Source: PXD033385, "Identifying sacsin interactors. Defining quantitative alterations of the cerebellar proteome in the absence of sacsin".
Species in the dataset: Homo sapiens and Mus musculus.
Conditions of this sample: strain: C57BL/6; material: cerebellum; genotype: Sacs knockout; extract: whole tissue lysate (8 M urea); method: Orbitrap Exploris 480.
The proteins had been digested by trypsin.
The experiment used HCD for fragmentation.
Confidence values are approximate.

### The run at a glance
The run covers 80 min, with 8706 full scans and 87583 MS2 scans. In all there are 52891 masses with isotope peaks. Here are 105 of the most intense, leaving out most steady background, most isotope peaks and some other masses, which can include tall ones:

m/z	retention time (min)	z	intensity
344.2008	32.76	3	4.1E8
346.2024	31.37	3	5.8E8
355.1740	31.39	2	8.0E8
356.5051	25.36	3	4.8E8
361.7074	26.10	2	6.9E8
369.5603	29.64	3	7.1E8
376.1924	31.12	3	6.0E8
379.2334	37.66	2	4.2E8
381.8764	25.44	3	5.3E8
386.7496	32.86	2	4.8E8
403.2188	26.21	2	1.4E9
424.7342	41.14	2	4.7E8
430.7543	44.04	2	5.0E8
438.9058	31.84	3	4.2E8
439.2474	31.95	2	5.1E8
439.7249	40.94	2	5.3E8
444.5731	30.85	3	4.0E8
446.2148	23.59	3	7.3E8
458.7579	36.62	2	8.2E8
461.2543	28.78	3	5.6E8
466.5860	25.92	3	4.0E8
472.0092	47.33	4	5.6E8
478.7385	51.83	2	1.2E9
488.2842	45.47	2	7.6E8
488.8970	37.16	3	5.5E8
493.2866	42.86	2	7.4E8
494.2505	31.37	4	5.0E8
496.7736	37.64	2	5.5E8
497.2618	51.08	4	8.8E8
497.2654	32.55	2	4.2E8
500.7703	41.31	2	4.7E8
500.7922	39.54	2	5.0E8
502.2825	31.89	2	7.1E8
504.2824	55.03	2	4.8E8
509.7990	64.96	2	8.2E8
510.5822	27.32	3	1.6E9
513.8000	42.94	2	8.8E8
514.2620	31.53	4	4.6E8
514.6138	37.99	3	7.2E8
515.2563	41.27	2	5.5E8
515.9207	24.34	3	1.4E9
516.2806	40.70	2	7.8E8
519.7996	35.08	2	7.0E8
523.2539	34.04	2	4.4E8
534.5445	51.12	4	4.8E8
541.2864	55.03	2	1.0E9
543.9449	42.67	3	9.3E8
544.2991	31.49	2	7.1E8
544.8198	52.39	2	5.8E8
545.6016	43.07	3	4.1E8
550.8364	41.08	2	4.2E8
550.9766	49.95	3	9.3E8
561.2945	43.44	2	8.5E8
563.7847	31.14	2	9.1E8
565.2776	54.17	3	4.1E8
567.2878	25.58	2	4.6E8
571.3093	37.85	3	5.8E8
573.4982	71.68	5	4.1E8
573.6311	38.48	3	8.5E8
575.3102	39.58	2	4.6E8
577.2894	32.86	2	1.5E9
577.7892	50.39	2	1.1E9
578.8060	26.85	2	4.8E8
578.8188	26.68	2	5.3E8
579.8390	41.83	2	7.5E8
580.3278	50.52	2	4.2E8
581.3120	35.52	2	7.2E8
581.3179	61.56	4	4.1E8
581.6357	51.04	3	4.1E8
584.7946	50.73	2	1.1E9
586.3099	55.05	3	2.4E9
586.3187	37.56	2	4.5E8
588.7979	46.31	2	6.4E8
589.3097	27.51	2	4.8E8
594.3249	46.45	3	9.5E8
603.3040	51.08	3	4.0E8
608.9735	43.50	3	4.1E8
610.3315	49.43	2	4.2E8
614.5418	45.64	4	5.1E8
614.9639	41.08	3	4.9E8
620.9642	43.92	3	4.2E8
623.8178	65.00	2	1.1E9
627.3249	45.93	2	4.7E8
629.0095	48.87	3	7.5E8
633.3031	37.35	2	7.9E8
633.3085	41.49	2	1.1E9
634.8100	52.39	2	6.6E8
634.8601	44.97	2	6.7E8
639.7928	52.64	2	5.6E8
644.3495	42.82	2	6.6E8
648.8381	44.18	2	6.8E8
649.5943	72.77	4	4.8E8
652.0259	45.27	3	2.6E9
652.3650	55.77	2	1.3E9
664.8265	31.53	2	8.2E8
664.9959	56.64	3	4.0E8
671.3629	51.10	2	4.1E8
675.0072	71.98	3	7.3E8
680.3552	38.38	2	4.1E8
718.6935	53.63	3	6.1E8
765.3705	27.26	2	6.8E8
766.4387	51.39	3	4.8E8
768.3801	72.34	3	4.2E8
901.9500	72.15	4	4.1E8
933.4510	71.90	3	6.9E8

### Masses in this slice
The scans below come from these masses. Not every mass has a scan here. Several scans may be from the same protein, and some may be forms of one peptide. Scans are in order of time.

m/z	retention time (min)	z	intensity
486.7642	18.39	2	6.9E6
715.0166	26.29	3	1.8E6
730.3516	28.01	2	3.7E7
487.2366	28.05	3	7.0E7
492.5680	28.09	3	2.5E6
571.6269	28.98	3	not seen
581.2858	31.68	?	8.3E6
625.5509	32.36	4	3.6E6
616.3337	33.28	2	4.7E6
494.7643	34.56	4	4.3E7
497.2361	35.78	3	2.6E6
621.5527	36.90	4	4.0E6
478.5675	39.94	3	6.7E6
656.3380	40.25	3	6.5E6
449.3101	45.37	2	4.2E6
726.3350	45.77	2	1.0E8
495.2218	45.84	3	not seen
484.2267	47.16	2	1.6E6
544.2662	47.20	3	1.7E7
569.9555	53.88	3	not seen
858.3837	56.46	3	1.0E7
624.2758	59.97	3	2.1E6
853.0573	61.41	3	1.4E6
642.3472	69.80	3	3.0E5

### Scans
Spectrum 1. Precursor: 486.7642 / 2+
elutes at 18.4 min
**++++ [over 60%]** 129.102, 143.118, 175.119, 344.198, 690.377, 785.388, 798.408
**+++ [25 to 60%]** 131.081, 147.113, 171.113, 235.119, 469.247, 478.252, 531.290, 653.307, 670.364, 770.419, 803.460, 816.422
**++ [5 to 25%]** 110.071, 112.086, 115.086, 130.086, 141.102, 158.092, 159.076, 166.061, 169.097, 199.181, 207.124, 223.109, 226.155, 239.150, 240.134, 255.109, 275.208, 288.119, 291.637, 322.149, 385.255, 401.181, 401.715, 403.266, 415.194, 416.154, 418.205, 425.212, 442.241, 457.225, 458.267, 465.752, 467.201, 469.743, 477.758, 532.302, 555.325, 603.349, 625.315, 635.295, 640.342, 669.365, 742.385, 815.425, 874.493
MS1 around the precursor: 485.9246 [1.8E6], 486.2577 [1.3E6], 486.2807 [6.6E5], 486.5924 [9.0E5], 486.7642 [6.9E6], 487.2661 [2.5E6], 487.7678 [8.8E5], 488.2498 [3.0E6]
Explained peaks: 175.119 = y1 +R, 418.205 = y3 +NE, 531.290 = y4 +I, 344.198 = y5²⁺ +R, 401.715 = y6²⁺ +D, 171.113 = b2 +GL, 442.241 = b4 +DR, 555.325 = b5 +I, 669.365 = b6 +N, 798.408 = b7 +E, 158.092 = y1-NH3, 401.181 = y3-NH3, 670.364 = y5-NH3, 785.388 = y6-NH3, 425.212 = b4-NH3, 143.118 = a2, 770.419 = a7, 477.758 = precursor-H2O²⁺, 478.252 = precursor-NH3²⁺, 112.086 = imm(R-NH3)
Hits:
- GLDRINER 0.99
Source protein: Protein phosphatase 3 catalytic subunit alpha (Ppp3ca, P63328) (or a close relative)
Probable second peptide in the scan: PHSYPALSAEQKK (3+), giving 147.113 = y1, 235.119 = b2, 275.208 = y2, 322.149 = b3, 403.266 = y3, 603.349 = y5, 653.307 = b6, 690.377 = y6, 803.460 = y7, 874.493 = y8

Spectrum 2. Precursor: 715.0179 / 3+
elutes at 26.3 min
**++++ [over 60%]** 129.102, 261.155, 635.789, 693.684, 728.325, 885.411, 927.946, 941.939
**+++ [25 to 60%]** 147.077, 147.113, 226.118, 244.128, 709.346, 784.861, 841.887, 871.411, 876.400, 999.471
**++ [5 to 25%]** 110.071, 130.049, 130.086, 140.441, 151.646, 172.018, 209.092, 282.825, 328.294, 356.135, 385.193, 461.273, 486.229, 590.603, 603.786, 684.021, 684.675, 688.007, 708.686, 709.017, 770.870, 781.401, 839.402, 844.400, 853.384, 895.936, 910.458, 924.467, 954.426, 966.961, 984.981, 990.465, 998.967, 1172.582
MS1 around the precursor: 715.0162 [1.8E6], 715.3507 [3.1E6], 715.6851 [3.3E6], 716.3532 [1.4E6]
Explained peaks: 147.113 = y1 +K, 261.155 = y2 +N, 461.273 = y4 +SI, 1172.582 = y11, 385.193 = b6²⁺, 486.229 = b8²⁺ +AM, 635.789 = b11²⁺ +PSD, 728.325 = b13²⁺ +AN, 784.861 = b14²⁺ +L, 841.887 = b15²⁺ +N, 885.411 = b16²⁺ +S, 941.939 = b17²⁺ +I, 998.967 = b18²⁺ +N, 129.102 = y1-H2O, 130.086 = y1-NH3, 244.128 = y2-NH3, 954.426 = b8-NH3, 876.400 = b16-H2O²⁺, 990.465 = b18-NH3²⁺, 693.684 = precursor-CH4SO³⁺, 709.017 = precursor-H2O³⁺, 709.346 = precursor-NH3³⁺
Hits:
- M[Oxidation]PPRRDAMPSDANLNSINK 0.75
- MPPRRDAM[Oxidation]PSDANLNSINK 0.25
Source protein: Protein phosphatase 3 catalytic subunit alpha (Ppp3ca, P63328)

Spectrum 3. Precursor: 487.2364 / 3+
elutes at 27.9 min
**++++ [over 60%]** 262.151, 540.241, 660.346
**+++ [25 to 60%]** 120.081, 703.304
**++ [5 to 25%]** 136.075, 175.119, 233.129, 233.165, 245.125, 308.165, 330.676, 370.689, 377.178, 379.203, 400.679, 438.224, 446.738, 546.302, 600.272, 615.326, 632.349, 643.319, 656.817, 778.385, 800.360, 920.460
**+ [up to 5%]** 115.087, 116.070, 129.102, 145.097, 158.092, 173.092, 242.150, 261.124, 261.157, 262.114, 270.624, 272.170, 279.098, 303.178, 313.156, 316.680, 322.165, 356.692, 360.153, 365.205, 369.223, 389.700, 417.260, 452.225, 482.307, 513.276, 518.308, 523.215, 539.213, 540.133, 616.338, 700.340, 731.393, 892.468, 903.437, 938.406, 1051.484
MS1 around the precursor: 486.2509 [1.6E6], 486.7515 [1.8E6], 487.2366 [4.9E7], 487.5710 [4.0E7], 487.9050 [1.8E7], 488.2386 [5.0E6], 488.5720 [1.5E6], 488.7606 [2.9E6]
Explained peaks: 175.119 = y1 +R, 262.151 = y2 +S, 377.178 = y3 +D, 540.241 = y4 +Y, 270.624 = y4²⁺, 703.304 = y5 +Y, 800.360 = y6 +P, 400.679 = y6²⁺, 600.272 = y9²⁺ +REN, 656.817 = y10²⁺ +L, 261.157 = b2 +FL, 417.260 = b3 +R, 546.302 = b4 +E, 660.346 = b5 +N, 330.676 = b5²⁺, 379.203 = b6²⁺ +P, 920.460 = b7 +Y, 158.092 = y1-NH3, 245.125 = y2-NH3, 360.153 = y3-NH3, 523.215 = y4-NH3, 262.114 = y4-NH3²⁺, 643.319 = b5-NH3, 322.165 = b5-NH3²⁺, 370.689 = b6-NH3²⁺, 903.437 = b7-NH3, 452.225 = b7-NH3²⁺, 233.165 = a2, 518.308 = a4, 632.349 = a5, 892.468 = a7, 233.129 = int(PY-CO), 261.124 = int(PY), 279.098 = int(YD), 513.276 = int(LREN), 539.213 = int(PYYD), 120.081 = imm(F), 136.075 = imm(Y)
Hits:
- FLRENPYYDSR 0.99
Source protein: Clathrin heavy chain 1 (Cltc, Q68FD5)

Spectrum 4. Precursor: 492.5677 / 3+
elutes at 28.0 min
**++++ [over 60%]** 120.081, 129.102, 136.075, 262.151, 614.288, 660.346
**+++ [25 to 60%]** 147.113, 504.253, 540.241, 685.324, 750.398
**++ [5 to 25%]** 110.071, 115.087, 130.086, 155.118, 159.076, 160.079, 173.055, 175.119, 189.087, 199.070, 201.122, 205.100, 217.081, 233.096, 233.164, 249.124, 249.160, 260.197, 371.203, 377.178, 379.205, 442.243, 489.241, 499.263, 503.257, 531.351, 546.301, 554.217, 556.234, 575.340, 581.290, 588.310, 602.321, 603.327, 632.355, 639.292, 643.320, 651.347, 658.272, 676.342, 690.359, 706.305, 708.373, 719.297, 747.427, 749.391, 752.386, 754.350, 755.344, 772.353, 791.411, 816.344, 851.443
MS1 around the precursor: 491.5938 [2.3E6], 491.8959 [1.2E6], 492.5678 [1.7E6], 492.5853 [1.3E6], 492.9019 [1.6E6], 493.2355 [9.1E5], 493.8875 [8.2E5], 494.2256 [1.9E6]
Explained peaks: none made
Hits: unknown

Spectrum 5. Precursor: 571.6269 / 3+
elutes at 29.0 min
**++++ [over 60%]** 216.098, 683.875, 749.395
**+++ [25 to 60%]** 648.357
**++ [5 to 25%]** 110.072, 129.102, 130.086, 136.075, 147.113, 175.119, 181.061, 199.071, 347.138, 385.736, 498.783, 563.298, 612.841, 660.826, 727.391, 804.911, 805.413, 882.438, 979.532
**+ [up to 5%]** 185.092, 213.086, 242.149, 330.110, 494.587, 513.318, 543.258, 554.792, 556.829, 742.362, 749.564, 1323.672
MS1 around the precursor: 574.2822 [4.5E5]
Explained peaks: 175.119 = y1 +R, 513.318 = y4 +PLQ, 385.736 = y6²⁺ +RT, 498.783 = y8²⁺ +PE, 563.298 = y9²⁺ +E, 612.841 = y10²⁺ +V, 648.357 = y11²⁺ +A, 683.875 = y12²⁺ +A, 749.395 = y13²⁺ +M, 216.098 = b2 +SQ, 347.138 = b3 +M, 979.532 = y8-NH3, 554.792 = y9-NH3²⁺, 804.911 = y14-NH3²⁺, 199.071 = b2-NH3, 330.110 = b3-NH3, 242.149 = int(LQ), 805.413 = y14-NH3²⁺ 13C
Hits:
- SQMAAVEPERTPLQR 0.99
Source protein: Sarcoplasmic/endoplasmic reticulum calcium ATPase 3 (Atp2a3, Q64518)

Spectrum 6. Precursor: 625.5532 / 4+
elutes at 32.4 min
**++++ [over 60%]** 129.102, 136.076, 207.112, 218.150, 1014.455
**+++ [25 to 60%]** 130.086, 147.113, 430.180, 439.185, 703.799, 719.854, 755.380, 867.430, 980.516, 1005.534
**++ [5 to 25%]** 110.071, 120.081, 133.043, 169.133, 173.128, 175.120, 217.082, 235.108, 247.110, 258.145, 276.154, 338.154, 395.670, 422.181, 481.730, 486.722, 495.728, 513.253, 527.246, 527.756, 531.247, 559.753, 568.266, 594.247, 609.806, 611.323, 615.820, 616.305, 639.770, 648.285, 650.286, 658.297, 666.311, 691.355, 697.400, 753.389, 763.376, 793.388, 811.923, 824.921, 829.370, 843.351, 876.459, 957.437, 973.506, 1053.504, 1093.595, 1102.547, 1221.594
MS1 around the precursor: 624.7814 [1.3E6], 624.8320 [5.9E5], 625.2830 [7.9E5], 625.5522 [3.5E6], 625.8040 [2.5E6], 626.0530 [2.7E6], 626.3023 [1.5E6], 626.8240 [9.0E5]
Explained peaks: 147.113 = y1 +K, 218.150 = y2 +A, 753.389 = y6, 867.430 = y7 +N, 980.516 = y8 +I, 1093.595 = y9 +I, 611.323 = y10²⁺ +Q, 691.355 = y11²⁺ +C[Carbamidomethyl], 719.854 = y12²⁺ +G, 755.380 = y13²⁺ +A, 811.923 = y14²⁺ +L, 235.108 = b5³⁺, 395.670 = b6²⁺ +S, 439.185 = b7²⁺ +S, 495.728 = b8²⁺ +L, 531.247 = b9²⁺ +A, 559.753 = b10²⁺ +G, 639.770 = b11²⁺ +C[Carbamidomethyl], 703.799 = b12²⁺ +Q, 129.102 = y1-H2O, 130.086 = y1-NH3, 430.180 = b7-H2O²⁺, 486.722 = b8-H2O²⁺, 217.082 = int(TD), 110.071 = imm(H), 120.081 = imm(F), 133.043 = imm(C(cam)), 136.076 = imm(Y)
Hits:
- M[Oxidation]FDRHSSLAGC[Carbamidomethyl]QIINYRTDAK 0.99
Source protein: Clathrin heavy chain 1 (Cltc, Q68FD5)

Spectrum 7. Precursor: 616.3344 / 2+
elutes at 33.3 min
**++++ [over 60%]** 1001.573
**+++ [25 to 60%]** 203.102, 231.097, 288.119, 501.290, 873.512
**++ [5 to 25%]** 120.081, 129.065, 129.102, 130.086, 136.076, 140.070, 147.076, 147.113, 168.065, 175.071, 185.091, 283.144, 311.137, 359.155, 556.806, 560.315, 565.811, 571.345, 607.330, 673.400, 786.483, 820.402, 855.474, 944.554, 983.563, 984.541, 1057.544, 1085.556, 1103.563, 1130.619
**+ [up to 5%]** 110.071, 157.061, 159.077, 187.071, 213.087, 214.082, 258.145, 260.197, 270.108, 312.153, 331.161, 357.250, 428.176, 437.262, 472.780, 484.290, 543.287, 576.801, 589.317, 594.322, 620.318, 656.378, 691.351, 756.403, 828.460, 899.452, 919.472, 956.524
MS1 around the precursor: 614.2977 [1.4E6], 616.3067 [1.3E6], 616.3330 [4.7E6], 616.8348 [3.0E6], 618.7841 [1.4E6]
Explained peaks: 147.113 = y1 +K, 560.315 = y4 +RQE, 673.400 = y5 +L, 786.483 = y6 +I, 873.512 = y7 +S, 437.262 = y7²⁺, 944.554 = y8 +A, 472.780 = y8²⁺, 1001.573 = y9 +G, 501.290 = y9²⁺, 1130.619 = y10 +E, 565.811 = y10²⁺, 231.097 = b2 +TE, 288.119 = b3 +G, 359.155 = b4 +A, 828.460 = b8, 956.524 = b9 +Q, 1085.556 = b10 +E, 543.287 = b10²⁺, 129.102 = y1-H2O, 130.086 = y1-NH3, 258.145 = y2-H2O, 656.378 = y5-NH3, 983.563 = y9-H2O, 984.541 = y9-NH3, 556.806 = y10-H2O²⁺, 213.087 = b2-H2O, 270.108 = b3-H2O, 428.176 = b5-H2O, 203.102 = a2, 331.161 = a4, 607.330 = precursor-H2O²⁺, 129.065 = int(GA), 159.077 = int(AS), 187.071 = int(EG)
Hits:
- TEGASILRQEK 0.99
Source protein: Protein phosphatase 3 catalytic subunit alpha (Ppp3ca, P63328)

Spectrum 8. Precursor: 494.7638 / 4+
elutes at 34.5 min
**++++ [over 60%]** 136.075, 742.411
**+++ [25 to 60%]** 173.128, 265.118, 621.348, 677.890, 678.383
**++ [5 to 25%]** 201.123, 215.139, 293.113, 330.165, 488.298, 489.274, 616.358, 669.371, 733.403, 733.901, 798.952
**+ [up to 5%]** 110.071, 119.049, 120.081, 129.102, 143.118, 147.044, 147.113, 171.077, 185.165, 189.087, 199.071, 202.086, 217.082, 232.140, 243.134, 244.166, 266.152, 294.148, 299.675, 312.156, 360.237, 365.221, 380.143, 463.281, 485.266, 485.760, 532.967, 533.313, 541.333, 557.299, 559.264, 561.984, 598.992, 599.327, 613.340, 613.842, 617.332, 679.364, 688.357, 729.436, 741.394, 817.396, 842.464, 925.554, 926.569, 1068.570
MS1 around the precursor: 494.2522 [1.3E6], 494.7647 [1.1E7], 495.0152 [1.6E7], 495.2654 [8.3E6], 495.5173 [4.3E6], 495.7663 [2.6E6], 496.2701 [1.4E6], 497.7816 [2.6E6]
Explained peaks: 147.113 = y1 +K, 360.237 = y3 +GR, 488.298 = y4 +Q, 616.358 = y5 +Q, 729.436 = y6 +L, 365.221 = y6²⁺, 925.554 = y8 +PV, 463.281 = y8²⁺, 541.333 = y9²⁺ +R, 621.348 = y10²⁺ +C[Carbamidomethyl], 677.890 = y11²⁺ +L, 742.411 = y12²⁺ +E, 798.952 = y13²⁺ +L, 532.967 = y13³⁺, 842.464 = y14²⁺ +S, 561.984 = y14³⁺, 293.113 = b2 +YE, 380.143 = b3 +S, 129.102 = y1-H2O, 599.327 = y5-NH3, 669.371 = y11-NH3²⁺, 733.403 = y12-H2O²⁺, 733.901 = y12-NH3²⁺, 265.118 = a2, 173.128 = int(SL-CO), 189.087 = int(ES-CO), 199.071 = int(ES-H2O), 201.123 = int(SL), 215.139 = int(LE-CO), 217.082 = int(ES), 243.134 = int(LE), 312.156 = int(ESL-H2O), 330.165 = int(ESL), 559.264 = int(ELC[Carbamidomethyl]R), 136.075 = imm(Y)
Hits:
- YESLELC[Carbamidomethyl]RPVLQQGRK 0.99
Source protein: Clathrin heavy chain 1 (Cltc, Q68FD5)

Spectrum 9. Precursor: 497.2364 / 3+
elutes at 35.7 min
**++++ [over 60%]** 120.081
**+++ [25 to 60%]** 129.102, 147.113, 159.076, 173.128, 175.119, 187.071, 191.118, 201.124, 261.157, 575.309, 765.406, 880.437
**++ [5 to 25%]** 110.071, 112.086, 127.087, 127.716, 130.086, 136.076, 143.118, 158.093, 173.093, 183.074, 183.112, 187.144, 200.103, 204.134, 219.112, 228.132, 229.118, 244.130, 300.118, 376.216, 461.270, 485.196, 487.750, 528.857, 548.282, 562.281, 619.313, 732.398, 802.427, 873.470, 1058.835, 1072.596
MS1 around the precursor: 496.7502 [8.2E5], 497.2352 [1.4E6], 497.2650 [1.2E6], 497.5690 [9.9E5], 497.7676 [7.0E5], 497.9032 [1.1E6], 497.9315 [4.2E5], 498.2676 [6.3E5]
Explained peaks: 147.113 = y1 +K, 261.157 = y2 +N, 461.270 = y4 +SI, 575.309 = y5 +N, 802.427 = y7 +NL, 873.470 = y8 +A, 187.071 = b2 +DA, 129.102 = y1-H2O, 130.086 = y1-NH3, 244.130 = y2-NH3, 159.076 = a2, 300.118 = int(PSD), 485.196 = int(PSDAN)
Hits:
- DAMPSDANLNSINK 0.99
Source protein: Protein phosphatase 3 catalytic subunit alpha (Ppp3ca, P63328)

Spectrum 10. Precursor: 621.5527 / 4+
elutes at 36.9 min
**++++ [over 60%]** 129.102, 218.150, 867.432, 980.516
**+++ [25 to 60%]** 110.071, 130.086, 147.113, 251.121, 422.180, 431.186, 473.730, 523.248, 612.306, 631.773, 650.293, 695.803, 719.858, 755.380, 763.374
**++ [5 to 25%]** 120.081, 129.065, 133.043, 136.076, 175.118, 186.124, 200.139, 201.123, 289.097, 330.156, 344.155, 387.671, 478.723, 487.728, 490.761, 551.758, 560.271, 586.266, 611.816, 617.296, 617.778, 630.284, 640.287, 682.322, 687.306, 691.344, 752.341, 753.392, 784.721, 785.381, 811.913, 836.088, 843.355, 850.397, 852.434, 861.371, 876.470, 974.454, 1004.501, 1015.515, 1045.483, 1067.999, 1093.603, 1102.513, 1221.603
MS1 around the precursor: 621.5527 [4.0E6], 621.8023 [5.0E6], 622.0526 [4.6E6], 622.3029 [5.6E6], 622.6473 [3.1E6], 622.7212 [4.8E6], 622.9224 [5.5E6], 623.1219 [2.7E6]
Relative to scan 6, the neutral mass is about 16.00 Da lighter. The peaks in common include scan 6's y6, y7, y8, y9, y11²⁺, y12²⁺, y13²⁺ and y14²⁺. Shifted by that mass, divided by the ion's charge: scan 6's b6²⁺ to 387.671, b7²⁺ to 431.186, b8²⁺ to 487.728, b9²⁺ to 523.248, b10²⁺ to 551.758.
Explained peaks: 147.113 = y1 +K, 218.150 = y2 +A, 753.392 = y6, 867.432 = y7 +N, 980.516 = y8 +I, 490.761 = y8²⁺, 1093.603 = y9 +I, 691.344 = y11²⁺ +C[Carbamidomethyl]Q, 719.858 = y12²⁺ +G, 755.380 = y13²⁺ +A, 811.913 = y14²⁺ +L, 784.721 = y20³⁺, 687.306 = b5, 344.155 = b5²⁺, 387.671 = b6²⁺ +S, 861.371 = b7 +S, 431.186 = b7²⁺, 974.454 = b8 +L, 487.728 = b8²⁺, 1045.483 = b9 +A, 523.248 = b9²⁺, 1102.513 = b10 +G, 551.758 = b10²⁺, 631.773 = b11²⁺ +C[Carbamidomethyl], 695.803 = b12²⁺ +Q, 752.341 = b13²⁺ +I, 129.102 = y1-H2O, 130.086 = y1-NH3, 200.139 = y2-H2O, 201.123 = y2-NH3, 850.397 = y7-NH3, 843.355 = b7-H2O, 422.180 = b7-H2O²⁺, 478.723 = b8-H2O²⁺, 251.121 = a2, 617.296 = precursor-NH3⁴⁺, 129.065 = int(AG), 289.097 = int(C[Carbamidomethyl]Q), 110.071 = imm(H), 120.081 = imm(F), 133.043 = imm(C(cam)), 136.076 = imm(Y)
Hits:
- MFDRHSSLAGC[Carbamidomethyl]QIINYRTDAK 0.99
Source protein: Clathrin heavy chain 1 (Cltc, Q68FD5)

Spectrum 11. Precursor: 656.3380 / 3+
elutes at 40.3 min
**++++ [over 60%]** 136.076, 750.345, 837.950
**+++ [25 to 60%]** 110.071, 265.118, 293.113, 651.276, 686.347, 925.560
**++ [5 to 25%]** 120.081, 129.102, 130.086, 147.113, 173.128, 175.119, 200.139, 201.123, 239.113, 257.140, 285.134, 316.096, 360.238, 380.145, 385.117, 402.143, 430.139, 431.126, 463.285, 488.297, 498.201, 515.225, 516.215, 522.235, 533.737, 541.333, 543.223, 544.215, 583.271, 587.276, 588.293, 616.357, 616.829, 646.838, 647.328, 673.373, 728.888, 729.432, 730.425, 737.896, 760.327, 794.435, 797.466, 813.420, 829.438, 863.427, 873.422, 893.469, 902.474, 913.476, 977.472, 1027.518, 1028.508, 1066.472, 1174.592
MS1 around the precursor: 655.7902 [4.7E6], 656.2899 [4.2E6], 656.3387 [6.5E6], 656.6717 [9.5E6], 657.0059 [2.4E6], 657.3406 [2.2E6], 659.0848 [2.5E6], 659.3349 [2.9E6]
Compared with scan 8, this peptide measures about 9.03 Da lighter. Shared peaks include that scan's y1, y3, y4, y5, y6, y8, y8²⁺ and y9²⁺. Moved by the same mass, divided by the ion's charge: that scan's y10²⁺ to 616.829, y11²⁺ to 673.373, y12²⁺ to 737.896, y13²⁺ to 794.435, y14²⁺ to 837.950.
Explained peaks: 147.113 = y1 +K, 360.238 = y3 +GR, 488.297 = y4 +Q, 616.357 = y5 +Q, 729.432 = y6 +L, 925.560 = y8 +PV, 463.285 = y8²⁺, 541.333 = y9²⁺ +R, 616.829 = y10²⁺ +C[Trioxidation], 673.373 = y11²⁺ +L, 737.896 = y12²⁺ +E, 794.435 = y13²⁺ +L, 837.950 = y14²⁺ +S, 902.474 = y15²⁺ +E, 293.113 = b2 +YE, 380.145 = b3 +S, 129.102 = y1-H2O, 130.086 = y1-NH3, 728.888 = y12-H2O²⁺, 829.438 = y14-NH3²⁺, 893.469 = y15-H2O²⁺, 265.118 = a2, 173.128 = int(SL-CO), 201.123 = int(SL), 136.076 = imm(Y)
Hits:
- YESLELC[Trioxidation]RPVLQQGRK 0.90
Source protein: Clathrin heavy chain 1 (Cltc, Q68FD5)

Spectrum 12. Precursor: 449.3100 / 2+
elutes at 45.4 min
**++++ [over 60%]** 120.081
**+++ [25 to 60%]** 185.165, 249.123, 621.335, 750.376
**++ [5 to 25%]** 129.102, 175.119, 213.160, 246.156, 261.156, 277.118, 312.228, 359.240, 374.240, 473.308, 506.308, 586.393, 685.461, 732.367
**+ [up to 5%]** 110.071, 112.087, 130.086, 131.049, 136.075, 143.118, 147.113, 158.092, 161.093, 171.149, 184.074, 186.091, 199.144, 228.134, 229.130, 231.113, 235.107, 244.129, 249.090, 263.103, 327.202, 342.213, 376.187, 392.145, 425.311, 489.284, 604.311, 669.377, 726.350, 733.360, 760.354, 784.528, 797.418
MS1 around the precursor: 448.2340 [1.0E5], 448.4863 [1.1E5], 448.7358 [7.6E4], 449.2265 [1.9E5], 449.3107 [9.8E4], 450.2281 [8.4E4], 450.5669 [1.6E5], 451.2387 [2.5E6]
Explained peaks: 147.113 = y1 +K, 261.156 = y2 +N, 374.240 = y3 +L, 473.308 = y4 +V, 586.393 = y5 +I, 685.461 = y6 +V, 784.528 = y7 +V, 213.160 = b2 +LV, 312.228 = b3 +V, 425.311 = b4 +I, 129.102 = y1-H2O, 130.086 = y1-NH3, 244.129 = y2-NH3, 185.165 = a2, 327.202 = int(VLN)
Hits:
- LVVIVLNK 0.99
Source protein: Glutamate receptor ionotropic, NMDA 2A (Grin2a, P35436)
Probable second peptide in the scan: FEDFLAR (2+), giving 175.119 = y1, 246.156 = y2, 277.118 = b2, 359.240 = y3, 392.145 = b3, 506.308 = y4, 621.335 = y5, 750.376 = y6

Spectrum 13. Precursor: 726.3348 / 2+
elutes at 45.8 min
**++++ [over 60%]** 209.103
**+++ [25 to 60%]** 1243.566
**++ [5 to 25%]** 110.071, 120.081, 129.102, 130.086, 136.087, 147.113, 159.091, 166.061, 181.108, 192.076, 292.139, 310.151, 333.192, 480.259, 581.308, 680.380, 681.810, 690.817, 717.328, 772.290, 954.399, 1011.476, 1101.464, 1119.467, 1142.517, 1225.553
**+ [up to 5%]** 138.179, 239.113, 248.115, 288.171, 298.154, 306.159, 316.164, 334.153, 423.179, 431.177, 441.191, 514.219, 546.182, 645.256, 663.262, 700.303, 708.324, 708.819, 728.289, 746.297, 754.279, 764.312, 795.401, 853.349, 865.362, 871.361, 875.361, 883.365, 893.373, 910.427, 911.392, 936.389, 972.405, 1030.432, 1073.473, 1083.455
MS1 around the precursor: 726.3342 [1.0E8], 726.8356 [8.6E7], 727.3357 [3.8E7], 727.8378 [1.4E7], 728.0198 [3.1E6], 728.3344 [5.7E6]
Explained peaks: 147.113 = y1 +K, 333.192 = y2 +W, 480.259 = y3 +F, 581.308 = y4 +T, 680.380 = y5 +V, 795.401 = y6 +D, 910.427 = y7 +D, 1011.476 = y8 +T, 1142.517 = y9 +M, 1243.566 = y10 +T, 690.817 = y11²⁺ +H, 209.103 = b2 +AH, 310.151 = b3 +T, 441.191 = b4 +M, 772.290 = b7 +TDD, 871.361 = b8 +V, 972.405 = b9 +T, 1119.467 = b10 +F, 129.102 = y1-H2O, 130.086 = y1-NH3, 316.164 = y2-NH3, 1225.553 = y10-H2O, 681.810 = y11-H2O²⁺, 292.139 = b3-H2O, 423.179 = b4-H2O, 754.279 = b7-H2O, 853.349 = b8-H2O, 954.399 = b9-H2O, 1101.464 = b10-H2O, 181.108 = a2, 717.328 = precursor-H2O²⁺, 239.113 = int(HT), 306.159 = int(FW-CO), 334.153 = int(FW), 431.177 = int(TDDV), 110.071 = imm(H), 120.081 = imm(F), 159.091 = imm(W)
Hits:
- AHTMTDDVTFWK 0.99
Source protein: Clathrin heavy chain 1 (Cltc, Q68FD5)

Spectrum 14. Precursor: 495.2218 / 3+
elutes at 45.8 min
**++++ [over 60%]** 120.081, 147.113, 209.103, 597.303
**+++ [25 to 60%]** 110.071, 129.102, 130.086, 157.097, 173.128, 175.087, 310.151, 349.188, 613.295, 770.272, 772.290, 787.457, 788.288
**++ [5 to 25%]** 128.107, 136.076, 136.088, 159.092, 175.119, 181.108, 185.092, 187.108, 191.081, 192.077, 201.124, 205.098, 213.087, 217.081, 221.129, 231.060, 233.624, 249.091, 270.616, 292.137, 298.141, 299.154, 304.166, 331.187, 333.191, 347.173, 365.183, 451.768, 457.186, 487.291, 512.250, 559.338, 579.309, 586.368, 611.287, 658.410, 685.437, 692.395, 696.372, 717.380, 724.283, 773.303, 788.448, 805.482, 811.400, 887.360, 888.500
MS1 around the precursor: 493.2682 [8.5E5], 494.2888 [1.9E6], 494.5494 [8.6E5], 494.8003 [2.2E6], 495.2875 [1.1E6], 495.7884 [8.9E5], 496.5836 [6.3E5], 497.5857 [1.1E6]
Relative to scan 13, this peptide measures about 31.99 Da heavier. Shared peaks include that scan's b2, b3 and y1.
Explained peaks: 147.113 = y1 +K, 349.188 = y2 +W[Oxidation], 597.303 = y4 +TF, 299.154 = y4²⁺, 696.372 = y5 +V, 811.400 = y6 +D, 209.103 = b2 +AH, 310.151 = b3 +T, 457.186 = b4 +M[Oxidation], 788.288 = b7 +TDD, 887.360 = b8 +V, 129.102 = y1-H2O, 130.086 = y1-NH3, 292.137 = b3-H2O, 270.616 = b5-H2O²⁺, 770.272 = b7-H2O, 181.108 = a2, 173.128 = int(VT-CO), 201.124 = int(VT), 217.081 = int(TD), 231.060 = int(DD), 249.091 = int(TM[Oxidation]), 110.071 = imm(H), 120.081 = imm(F), 159.092 = imm(W)
Hits:
- AHTM[Oxidation]TDDVTFW[Oxidation]K 0.75
Source protein: Clathrin heavy chain 1 (Cltc, Q68FD5), if the peptide is right

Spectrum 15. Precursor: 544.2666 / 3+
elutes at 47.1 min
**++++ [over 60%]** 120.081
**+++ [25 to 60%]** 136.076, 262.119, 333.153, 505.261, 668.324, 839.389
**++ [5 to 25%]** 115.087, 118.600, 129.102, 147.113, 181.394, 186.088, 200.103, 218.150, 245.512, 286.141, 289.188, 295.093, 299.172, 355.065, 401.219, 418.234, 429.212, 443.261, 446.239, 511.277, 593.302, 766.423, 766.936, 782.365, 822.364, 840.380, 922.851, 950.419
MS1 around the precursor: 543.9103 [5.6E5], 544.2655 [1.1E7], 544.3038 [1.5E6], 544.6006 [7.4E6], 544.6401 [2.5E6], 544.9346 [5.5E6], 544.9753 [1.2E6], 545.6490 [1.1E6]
Explained peaks: 147.113 = y1 +K, 218.150 = y2 +A, 289.188 = y3 +A, 505.261 = y5 +SE, 668.324 = y6 +Y, 782.365 = y7 +N, 839.389 = y8 +G, 262.119 = b2 +FN, 333.153 = b3 +A, 446.239 = b4 +L, 593.302 = b5 +F, 129.102 = y1-H2O, 822.364 = y8-NH3, 950.419 = y9-NH3, 429.212 = b4-NH3, 186.088 = int(NA), 200.103 = int(AQ), 299.172 = int(NAL), 120.081 = imm(F), 136.076 = imm(Y)
Hits:
- FNALFAQGNYSEAAK 0.99
Source protein: Clathrin heavy chain 1 (Cltc, Q68FD5)

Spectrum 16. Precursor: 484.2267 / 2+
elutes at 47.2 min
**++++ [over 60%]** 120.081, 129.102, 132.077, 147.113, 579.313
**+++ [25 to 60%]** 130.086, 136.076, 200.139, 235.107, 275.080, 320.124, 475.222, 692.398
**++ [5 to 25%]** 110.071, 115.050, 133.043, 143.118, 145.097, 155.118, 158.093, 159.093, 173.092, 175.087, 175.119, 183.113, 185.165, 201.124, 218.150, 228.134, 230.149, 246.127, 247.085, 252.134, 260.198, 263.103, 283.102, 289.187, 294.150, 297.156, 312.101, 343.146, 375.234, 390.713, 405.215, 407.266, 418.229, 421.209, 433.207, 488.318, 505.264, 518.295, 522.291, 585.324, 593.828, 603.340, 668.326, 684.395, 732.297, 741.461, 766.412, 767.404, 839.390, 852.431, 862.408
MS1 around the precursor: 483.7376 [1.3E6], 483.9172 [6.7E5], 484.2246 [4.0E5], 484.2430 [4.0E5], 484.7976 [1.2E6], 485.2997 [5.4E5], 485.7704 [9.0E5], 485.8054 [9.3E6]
Against scan 15, this peptide measures about 663.34 Da lighter. Shared peaks include scan 15's y1, y2, y3, y5, y6 and y8.
Explained peaks: 147.113 = y1 +K, 218.150 = y2 +A, 289.187 = y3 +A, 418.229 = y4 +E, 505.264 = y5 +S, 668.326 = y6 +Y, 839.390 = y8 +GN, 129.102 = y1-H2O, 130.086 = y1-NH3, 200.139 = y2-H2O, 201.124 = y2-NH3, 283.102 = b3-NH3, 732.297 = b7-H2O, 158.093 = a2, 475.222 = precursor-H2O²⁺, 136.076 = imm(Y)
Hits:
- QGNYSEAAK 0.99
Source protein: Clathrin heavy chain 1 (Cltc, Q68FD5)

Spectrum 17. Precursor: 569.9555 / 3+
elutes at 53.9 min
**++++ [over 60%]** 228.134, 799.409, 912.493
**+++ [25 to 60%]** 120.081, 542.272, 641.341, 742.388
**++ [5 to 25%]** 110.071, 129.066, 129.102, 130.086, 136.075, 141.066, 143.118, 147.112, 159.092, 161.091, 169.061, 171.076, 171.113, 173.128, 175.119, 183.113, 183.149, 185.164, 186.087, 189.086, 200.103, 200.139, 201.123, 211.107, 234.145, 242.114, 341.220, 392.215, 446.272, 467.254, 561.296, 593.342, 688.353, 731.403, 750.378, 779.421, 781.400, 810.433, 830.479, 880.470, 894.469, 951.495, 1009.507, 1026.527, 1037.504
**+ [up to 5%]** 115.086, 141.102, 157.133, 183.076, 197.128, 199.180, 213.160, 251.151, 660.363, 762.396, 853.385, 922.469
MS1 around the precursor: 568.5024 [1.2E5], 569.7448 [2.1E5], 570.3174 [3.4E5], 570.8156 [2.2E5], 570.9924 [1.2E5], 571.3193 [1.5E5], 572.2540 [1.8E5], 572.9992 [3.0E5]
Explained peaks: 175.119 = y1 +R, 660.363 = y5, 731.403 = y6 +A, 830.479 = y7 +V, 688.353 = y12²⁺, 186.087 = b2 +GQ, 169.061 = b2-NH3, 120.081 = imm(F)
Hits:
- GQFSTDELVAEVEKR 0.90
Source protein: Clathrin heavy chain 1 (Cltc, Q68FD5) (or a close relative)
Probable second peptide in the scan: LNLGTVGFYR (2+), giving 228.134 = b2, 341.220 = b3, 542.272 = y4, 641.341 = y5, 742.388 = y6, 799.409 = y7, 912.493 = y8, 1026.527 = y9

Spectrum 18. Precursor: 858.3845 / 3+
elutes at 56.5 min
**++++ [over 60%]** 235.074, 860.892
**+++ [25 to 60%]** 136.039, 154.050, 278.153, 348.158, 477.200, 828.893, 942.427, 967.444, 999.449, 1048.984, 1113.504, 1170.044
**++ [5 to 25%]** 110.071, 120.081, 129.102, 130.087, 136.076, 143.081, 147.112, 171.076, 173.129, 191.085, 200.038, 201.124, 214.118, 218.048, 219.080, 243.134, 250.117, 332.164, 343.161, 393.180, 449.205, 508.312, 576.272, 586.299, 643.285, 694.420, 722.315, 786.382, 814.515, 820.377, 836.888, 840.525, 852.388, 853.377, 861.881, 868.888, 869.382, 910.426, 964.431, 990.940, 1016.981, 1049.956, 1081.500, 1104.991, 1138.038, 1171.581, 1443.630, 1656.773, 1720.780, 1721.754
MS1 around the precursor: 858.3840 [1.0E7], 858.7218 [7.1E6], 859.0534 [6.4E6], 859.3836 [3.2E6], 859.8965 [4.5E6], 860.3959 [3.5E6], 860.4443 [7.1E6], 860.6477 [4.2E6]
Explained peaks: 147.112 = y1 +K, 278.153 = y2 +M, 393.180 = y3 +D, 964.431 = y7, 1720.780 = y14, 860.892 = y14²⁺, 942.427 = y15²⁺ +Y, 999.449 = y16²⁺ +N, 1048.984 = y17²⁺ +V, 1113.504 = y18²⁺ +E, 1170.044 = y19²⁺ +L, 235.074 = b2 +SM[Oxidation], 348.158 = b3 +L, 477.200 = b4 +E, 576.272 = b5 +V, 853.377 = b7 +NY, 129.102 = y1-H2O, 130.087 = y1-NH3, 1656.773 = y14-CH4SO, 828.893 = y14-CH4SO²⁺, 910.426 = y15-CH4SO²⁺, 967.444 = y16-CH4SO²⁺, 990.940 = y16-NH3²⁺, 1016.981 = y17-CH4SO²⁺, 1081.500 = y18-CH4SO²⁺, 1104.991 = y18-NH3²⁺, 1138.038 = y19-CH4SO²⁺, 171.076 = b2-CH4SO, 449.205 = a4, 852.388 = precursor-H2O³⁺, 214.118 = int(VN), 243.134 = int(LE), 343.161 = int(EVN), 136.076 = imm(Y)
Hits:
- SM[Oxidation]LEVNYPM[Oxidation]ENGIVRNWDDMK 0.99
Source protein: Actin-related protein 2 (Actr2, P61161)

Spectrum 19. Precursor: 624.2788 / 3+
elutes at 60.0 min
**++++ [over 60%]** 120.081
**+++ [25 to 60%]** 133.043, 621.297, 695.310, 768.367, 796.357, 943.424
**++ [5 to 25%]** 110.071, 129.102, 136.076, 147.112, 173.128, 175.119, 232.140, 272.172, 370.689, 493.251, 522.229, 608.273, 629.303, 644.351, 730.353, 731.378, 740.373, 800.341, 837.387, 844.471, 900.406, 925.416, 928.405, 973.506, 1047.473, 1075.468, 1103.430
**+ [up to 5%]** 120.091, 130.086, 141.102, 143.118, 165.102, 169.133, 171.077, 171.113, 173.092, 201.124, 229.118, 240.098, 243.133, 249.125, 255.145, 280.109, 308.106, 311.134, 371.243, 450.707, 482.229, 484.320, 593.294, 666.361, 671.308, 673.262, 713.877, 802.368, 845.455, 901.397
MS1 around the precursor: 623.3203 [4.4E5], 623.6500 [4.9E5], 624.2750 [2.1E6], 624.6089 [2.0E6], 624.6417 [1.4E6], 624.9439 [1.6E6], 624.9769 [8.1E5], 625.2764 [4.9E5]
Explained peaks: 175.119 = y1 +R, 232.140 = y2 +G, 493.251 = y4 +FN, 608.273 = y5 +N[Deamidated], 695.310 = y6 +S, 796.357 = y7 +T, 943.424 = y8 +F, 522.229 = b4, 621.297 = b5 +V, 768.367 = b6 +F, 928.405 = b7 +C[Carbamidomethyl], 1075.468 = b8 +F, 925.416 = y8-H2O, 740.373 = a6, 900.406 = a7, 1047.473 = a8, 249.125 = int(FT), 280.109 = int(FC[Carbamidomethyl]-CO), 308.106 = int(FC[Carbamidomethyl]), 120.081 = imm(F), 133.043 = imm(C(cam)), 136.076 = imm(Y)
Hits:
- SRYDVFC[Carbamidomethyl]FTSN[Deamidated]FNGR 0.95
Source protein: Hyaluronan and proteoglycan link protein 1 (Hapln1, Q9QUP5)

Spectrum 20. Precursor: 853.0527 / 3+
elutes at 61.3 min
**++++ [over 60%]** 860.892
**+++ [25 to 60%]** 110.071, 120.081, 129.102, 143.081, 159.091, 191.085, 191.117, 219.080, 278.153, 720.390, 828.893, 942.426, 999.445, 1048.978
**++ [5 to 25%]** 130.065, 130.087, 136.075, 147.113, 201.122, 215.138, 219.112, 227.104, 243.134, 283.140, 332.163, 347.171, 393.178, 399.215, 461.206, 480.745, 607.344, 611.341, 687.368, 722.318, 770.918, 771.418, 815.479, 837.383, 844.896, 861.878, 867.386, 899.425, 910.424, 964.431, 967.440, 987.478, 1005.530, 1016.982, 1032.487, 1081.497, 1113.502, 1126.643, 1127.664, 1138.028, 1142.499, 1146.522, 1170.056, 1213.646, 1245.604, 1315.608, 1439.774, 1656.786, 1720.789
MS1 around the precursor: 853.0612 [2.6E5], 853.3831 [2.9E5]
Against scan 18, the neutral mass is about 16.00 Da lighter. Shared peaks include that scan's y7, y14, y14²⁺, y15²⁺, y16²⁺, y17²⁺, y18²⁺ and y19²⁺. Moved by the same mass: that scan's b2 to 219.080, b3 to 332.163, b4 to 461.206, b7 to 837.383.
Explained peaks: 147.113 = y1 +K, 278.153 = y2 +M, 393.178 = y3 +D, 964.431 = y7, 1720.789 = y14, 860.892 = y14²⁺, 942.426 = y15²⁺ +Y, 999.445 = y16²⁺ +N, 1048.978 = y17²⁺ +V, 1113.502 = y18²⁺ +E, 1170.056 = y19²⁺ +L, 219.080 = b2 +SM, 332.163 = b3 +L, 461.206 = b4 +E, 837.383 = b7 +VNY, 129.102 = y1-H2O, 130.087 = y1-NH3, 1656.786 = y14-CH4SO, 828.893 = y14-CH4SO²⁺, 910.424 = y15-CH4SO²⁺, 967.440 = y16-CH4SO²⁺, 1016.982 = y17-CH4SO²⁺, 1081.497 = y18-CH4SO²⁺, 191.085 = a2, 215.138 = int(LE-CO), 243.134 = int(LE), 136.075 = imm(Y), 159.091 = imm(W)
Hits:
- SMLEVNYPM[Oxidation]ENGIVRNWDDMK 0.99
Source protein: Actin-related protein 2 (Actr2, P61161)

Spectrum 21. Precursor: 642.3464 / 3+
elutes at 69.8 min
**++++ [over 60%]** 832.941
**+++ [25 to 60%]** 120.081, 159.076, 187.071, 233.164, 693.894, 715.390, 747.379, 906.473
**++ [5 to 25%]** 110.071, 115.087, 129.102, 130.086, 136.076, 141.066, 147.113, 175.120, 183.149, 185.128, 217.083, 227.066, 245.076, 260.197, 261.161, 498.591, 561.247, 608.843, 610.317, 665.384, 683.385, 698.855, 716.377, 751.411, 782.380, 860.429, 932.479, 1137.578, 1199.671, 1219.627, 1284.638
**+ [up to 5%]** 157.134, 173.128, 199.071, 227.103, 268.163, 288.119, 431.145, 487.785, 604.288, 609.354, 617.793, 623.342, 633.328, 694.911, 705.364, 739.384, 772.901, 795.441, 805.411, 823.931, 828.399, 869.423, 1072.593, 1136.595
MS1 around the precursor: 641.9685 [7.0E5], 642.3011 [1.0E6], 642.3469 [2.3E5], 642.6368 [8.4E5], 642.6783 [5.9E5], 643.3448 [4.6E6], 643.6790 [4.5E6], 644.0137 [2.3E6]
Explained peaks: 175.120 = y1 +R, 705.364 = y6, 487.785 = y8²⁺ +RI, 608.843 = y10²⁺ +LE, 665.384 = y11²⁺ +I, 693.894 = y12²⁺ +G, 751.411 = y13²⁺ +D, 832.941 = y14²⁺ +Y, 906.473 = y15²⁺ +F, 261.161 = b2 +IF, 716.377 = b12²⁺, 823.931 = y14-H2O²⁺, 233.164 = a2, 120.081 = imm(F), 136.076 = imm(Y)
Hits:
- IFYDGILERIPNTAFR 0.99
Source protein: N-acetylaspartate synthetase (Nat8l, Q3UGX3)

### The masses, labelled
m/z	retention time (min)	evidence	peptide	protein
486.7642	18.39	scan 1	GLDRINER	Ppp3ca (or a close relative)
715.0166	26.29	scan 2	M[Oxidation]PPRRDAMPSDANLNSINK (site uncertain)	Ppp3ca
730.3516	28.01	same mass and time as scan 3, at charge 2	FLRENPYYDSR	Cltc
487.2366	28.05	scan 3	FLRENPYYDSR	Cltc
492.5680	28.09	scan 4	not assigned	-
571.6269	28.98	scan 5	SQMAAVEPERTPLQR	Atp2a3
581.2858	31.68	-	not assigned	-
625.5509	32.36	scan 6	M[Oxidation]FDRHSSLAGC[Carbamidomethyl]QIINYRTDAK	Cltc
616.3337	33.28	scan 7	TEGASILRQEK	Ppp3ca
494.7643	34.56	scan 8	YESLELC[Carbamidomethyl]RPVLQQGRK	Cltc
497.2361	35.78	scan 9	DAMPSDANLNSINK	Ppp3ca
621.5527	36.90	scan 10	MFDRHSSLAGC[Carbamidomethyl]QIINYRTDAK	Cltc
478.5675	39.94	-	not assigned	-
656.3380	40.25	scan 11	YESLELC[Trioxidation]RPVLQQGRK	Cltc
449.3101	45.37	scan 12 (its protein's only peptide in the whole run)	LVVIVLNK	Grin2a (rests on one peptide)
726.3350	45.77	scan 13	AHTMTDDVTFWK	Cltc
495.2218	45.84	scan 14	AHTM[Oxidation]TDDVTFW[Oxidation]K (uncertain)	Cltc, if the peptide is right
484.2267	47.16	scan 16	QGNYSEAAK	Cltc
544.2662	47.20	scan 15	FNALFAQGNYSEAAK	Cltc
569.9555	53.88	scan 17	GQFSTDELVAEVEKR	Cltc (or a close relative)
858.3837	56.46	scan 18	SM[Oxidation]LEVNYPM[Oxidation]ENGIVRNWDDMK	Actr2
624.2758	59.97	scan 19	SRYDVFC[Carbamidomethyl]FTSN[Deamidated]FNGR	Hapln1
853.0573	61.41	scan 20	SMLEVNYPM[Oxidation]ENGIVRNWDDMK	Actr2
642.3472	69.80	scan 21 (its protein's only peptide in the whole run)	IFYDGILERIPNTAFR	Nat8l (rests on one peptide)

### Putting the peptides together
- Scans 1, 2, 7 and 9: 4 peptides of Protein phosphatase 3 catalytic subunit alpha (Ppp3ca, P63328). These scans cover residues 66-76 and 475-501 of its 521 residues. 1 of the peptides could also come from a close relative.
- Scans 3, 6, 8, 10, 11, 13, 15, 16 and 17: 7 peptides of Clathrin heavy chain 1 (Cltc, Q68FD5). These scans cover residues 101-112, 141-161, 368-382, 430-445, 838-852 and 893-903 of its 1675 residues. 1 of the peptides could also come from a close relative. Scan 14 may belong here too.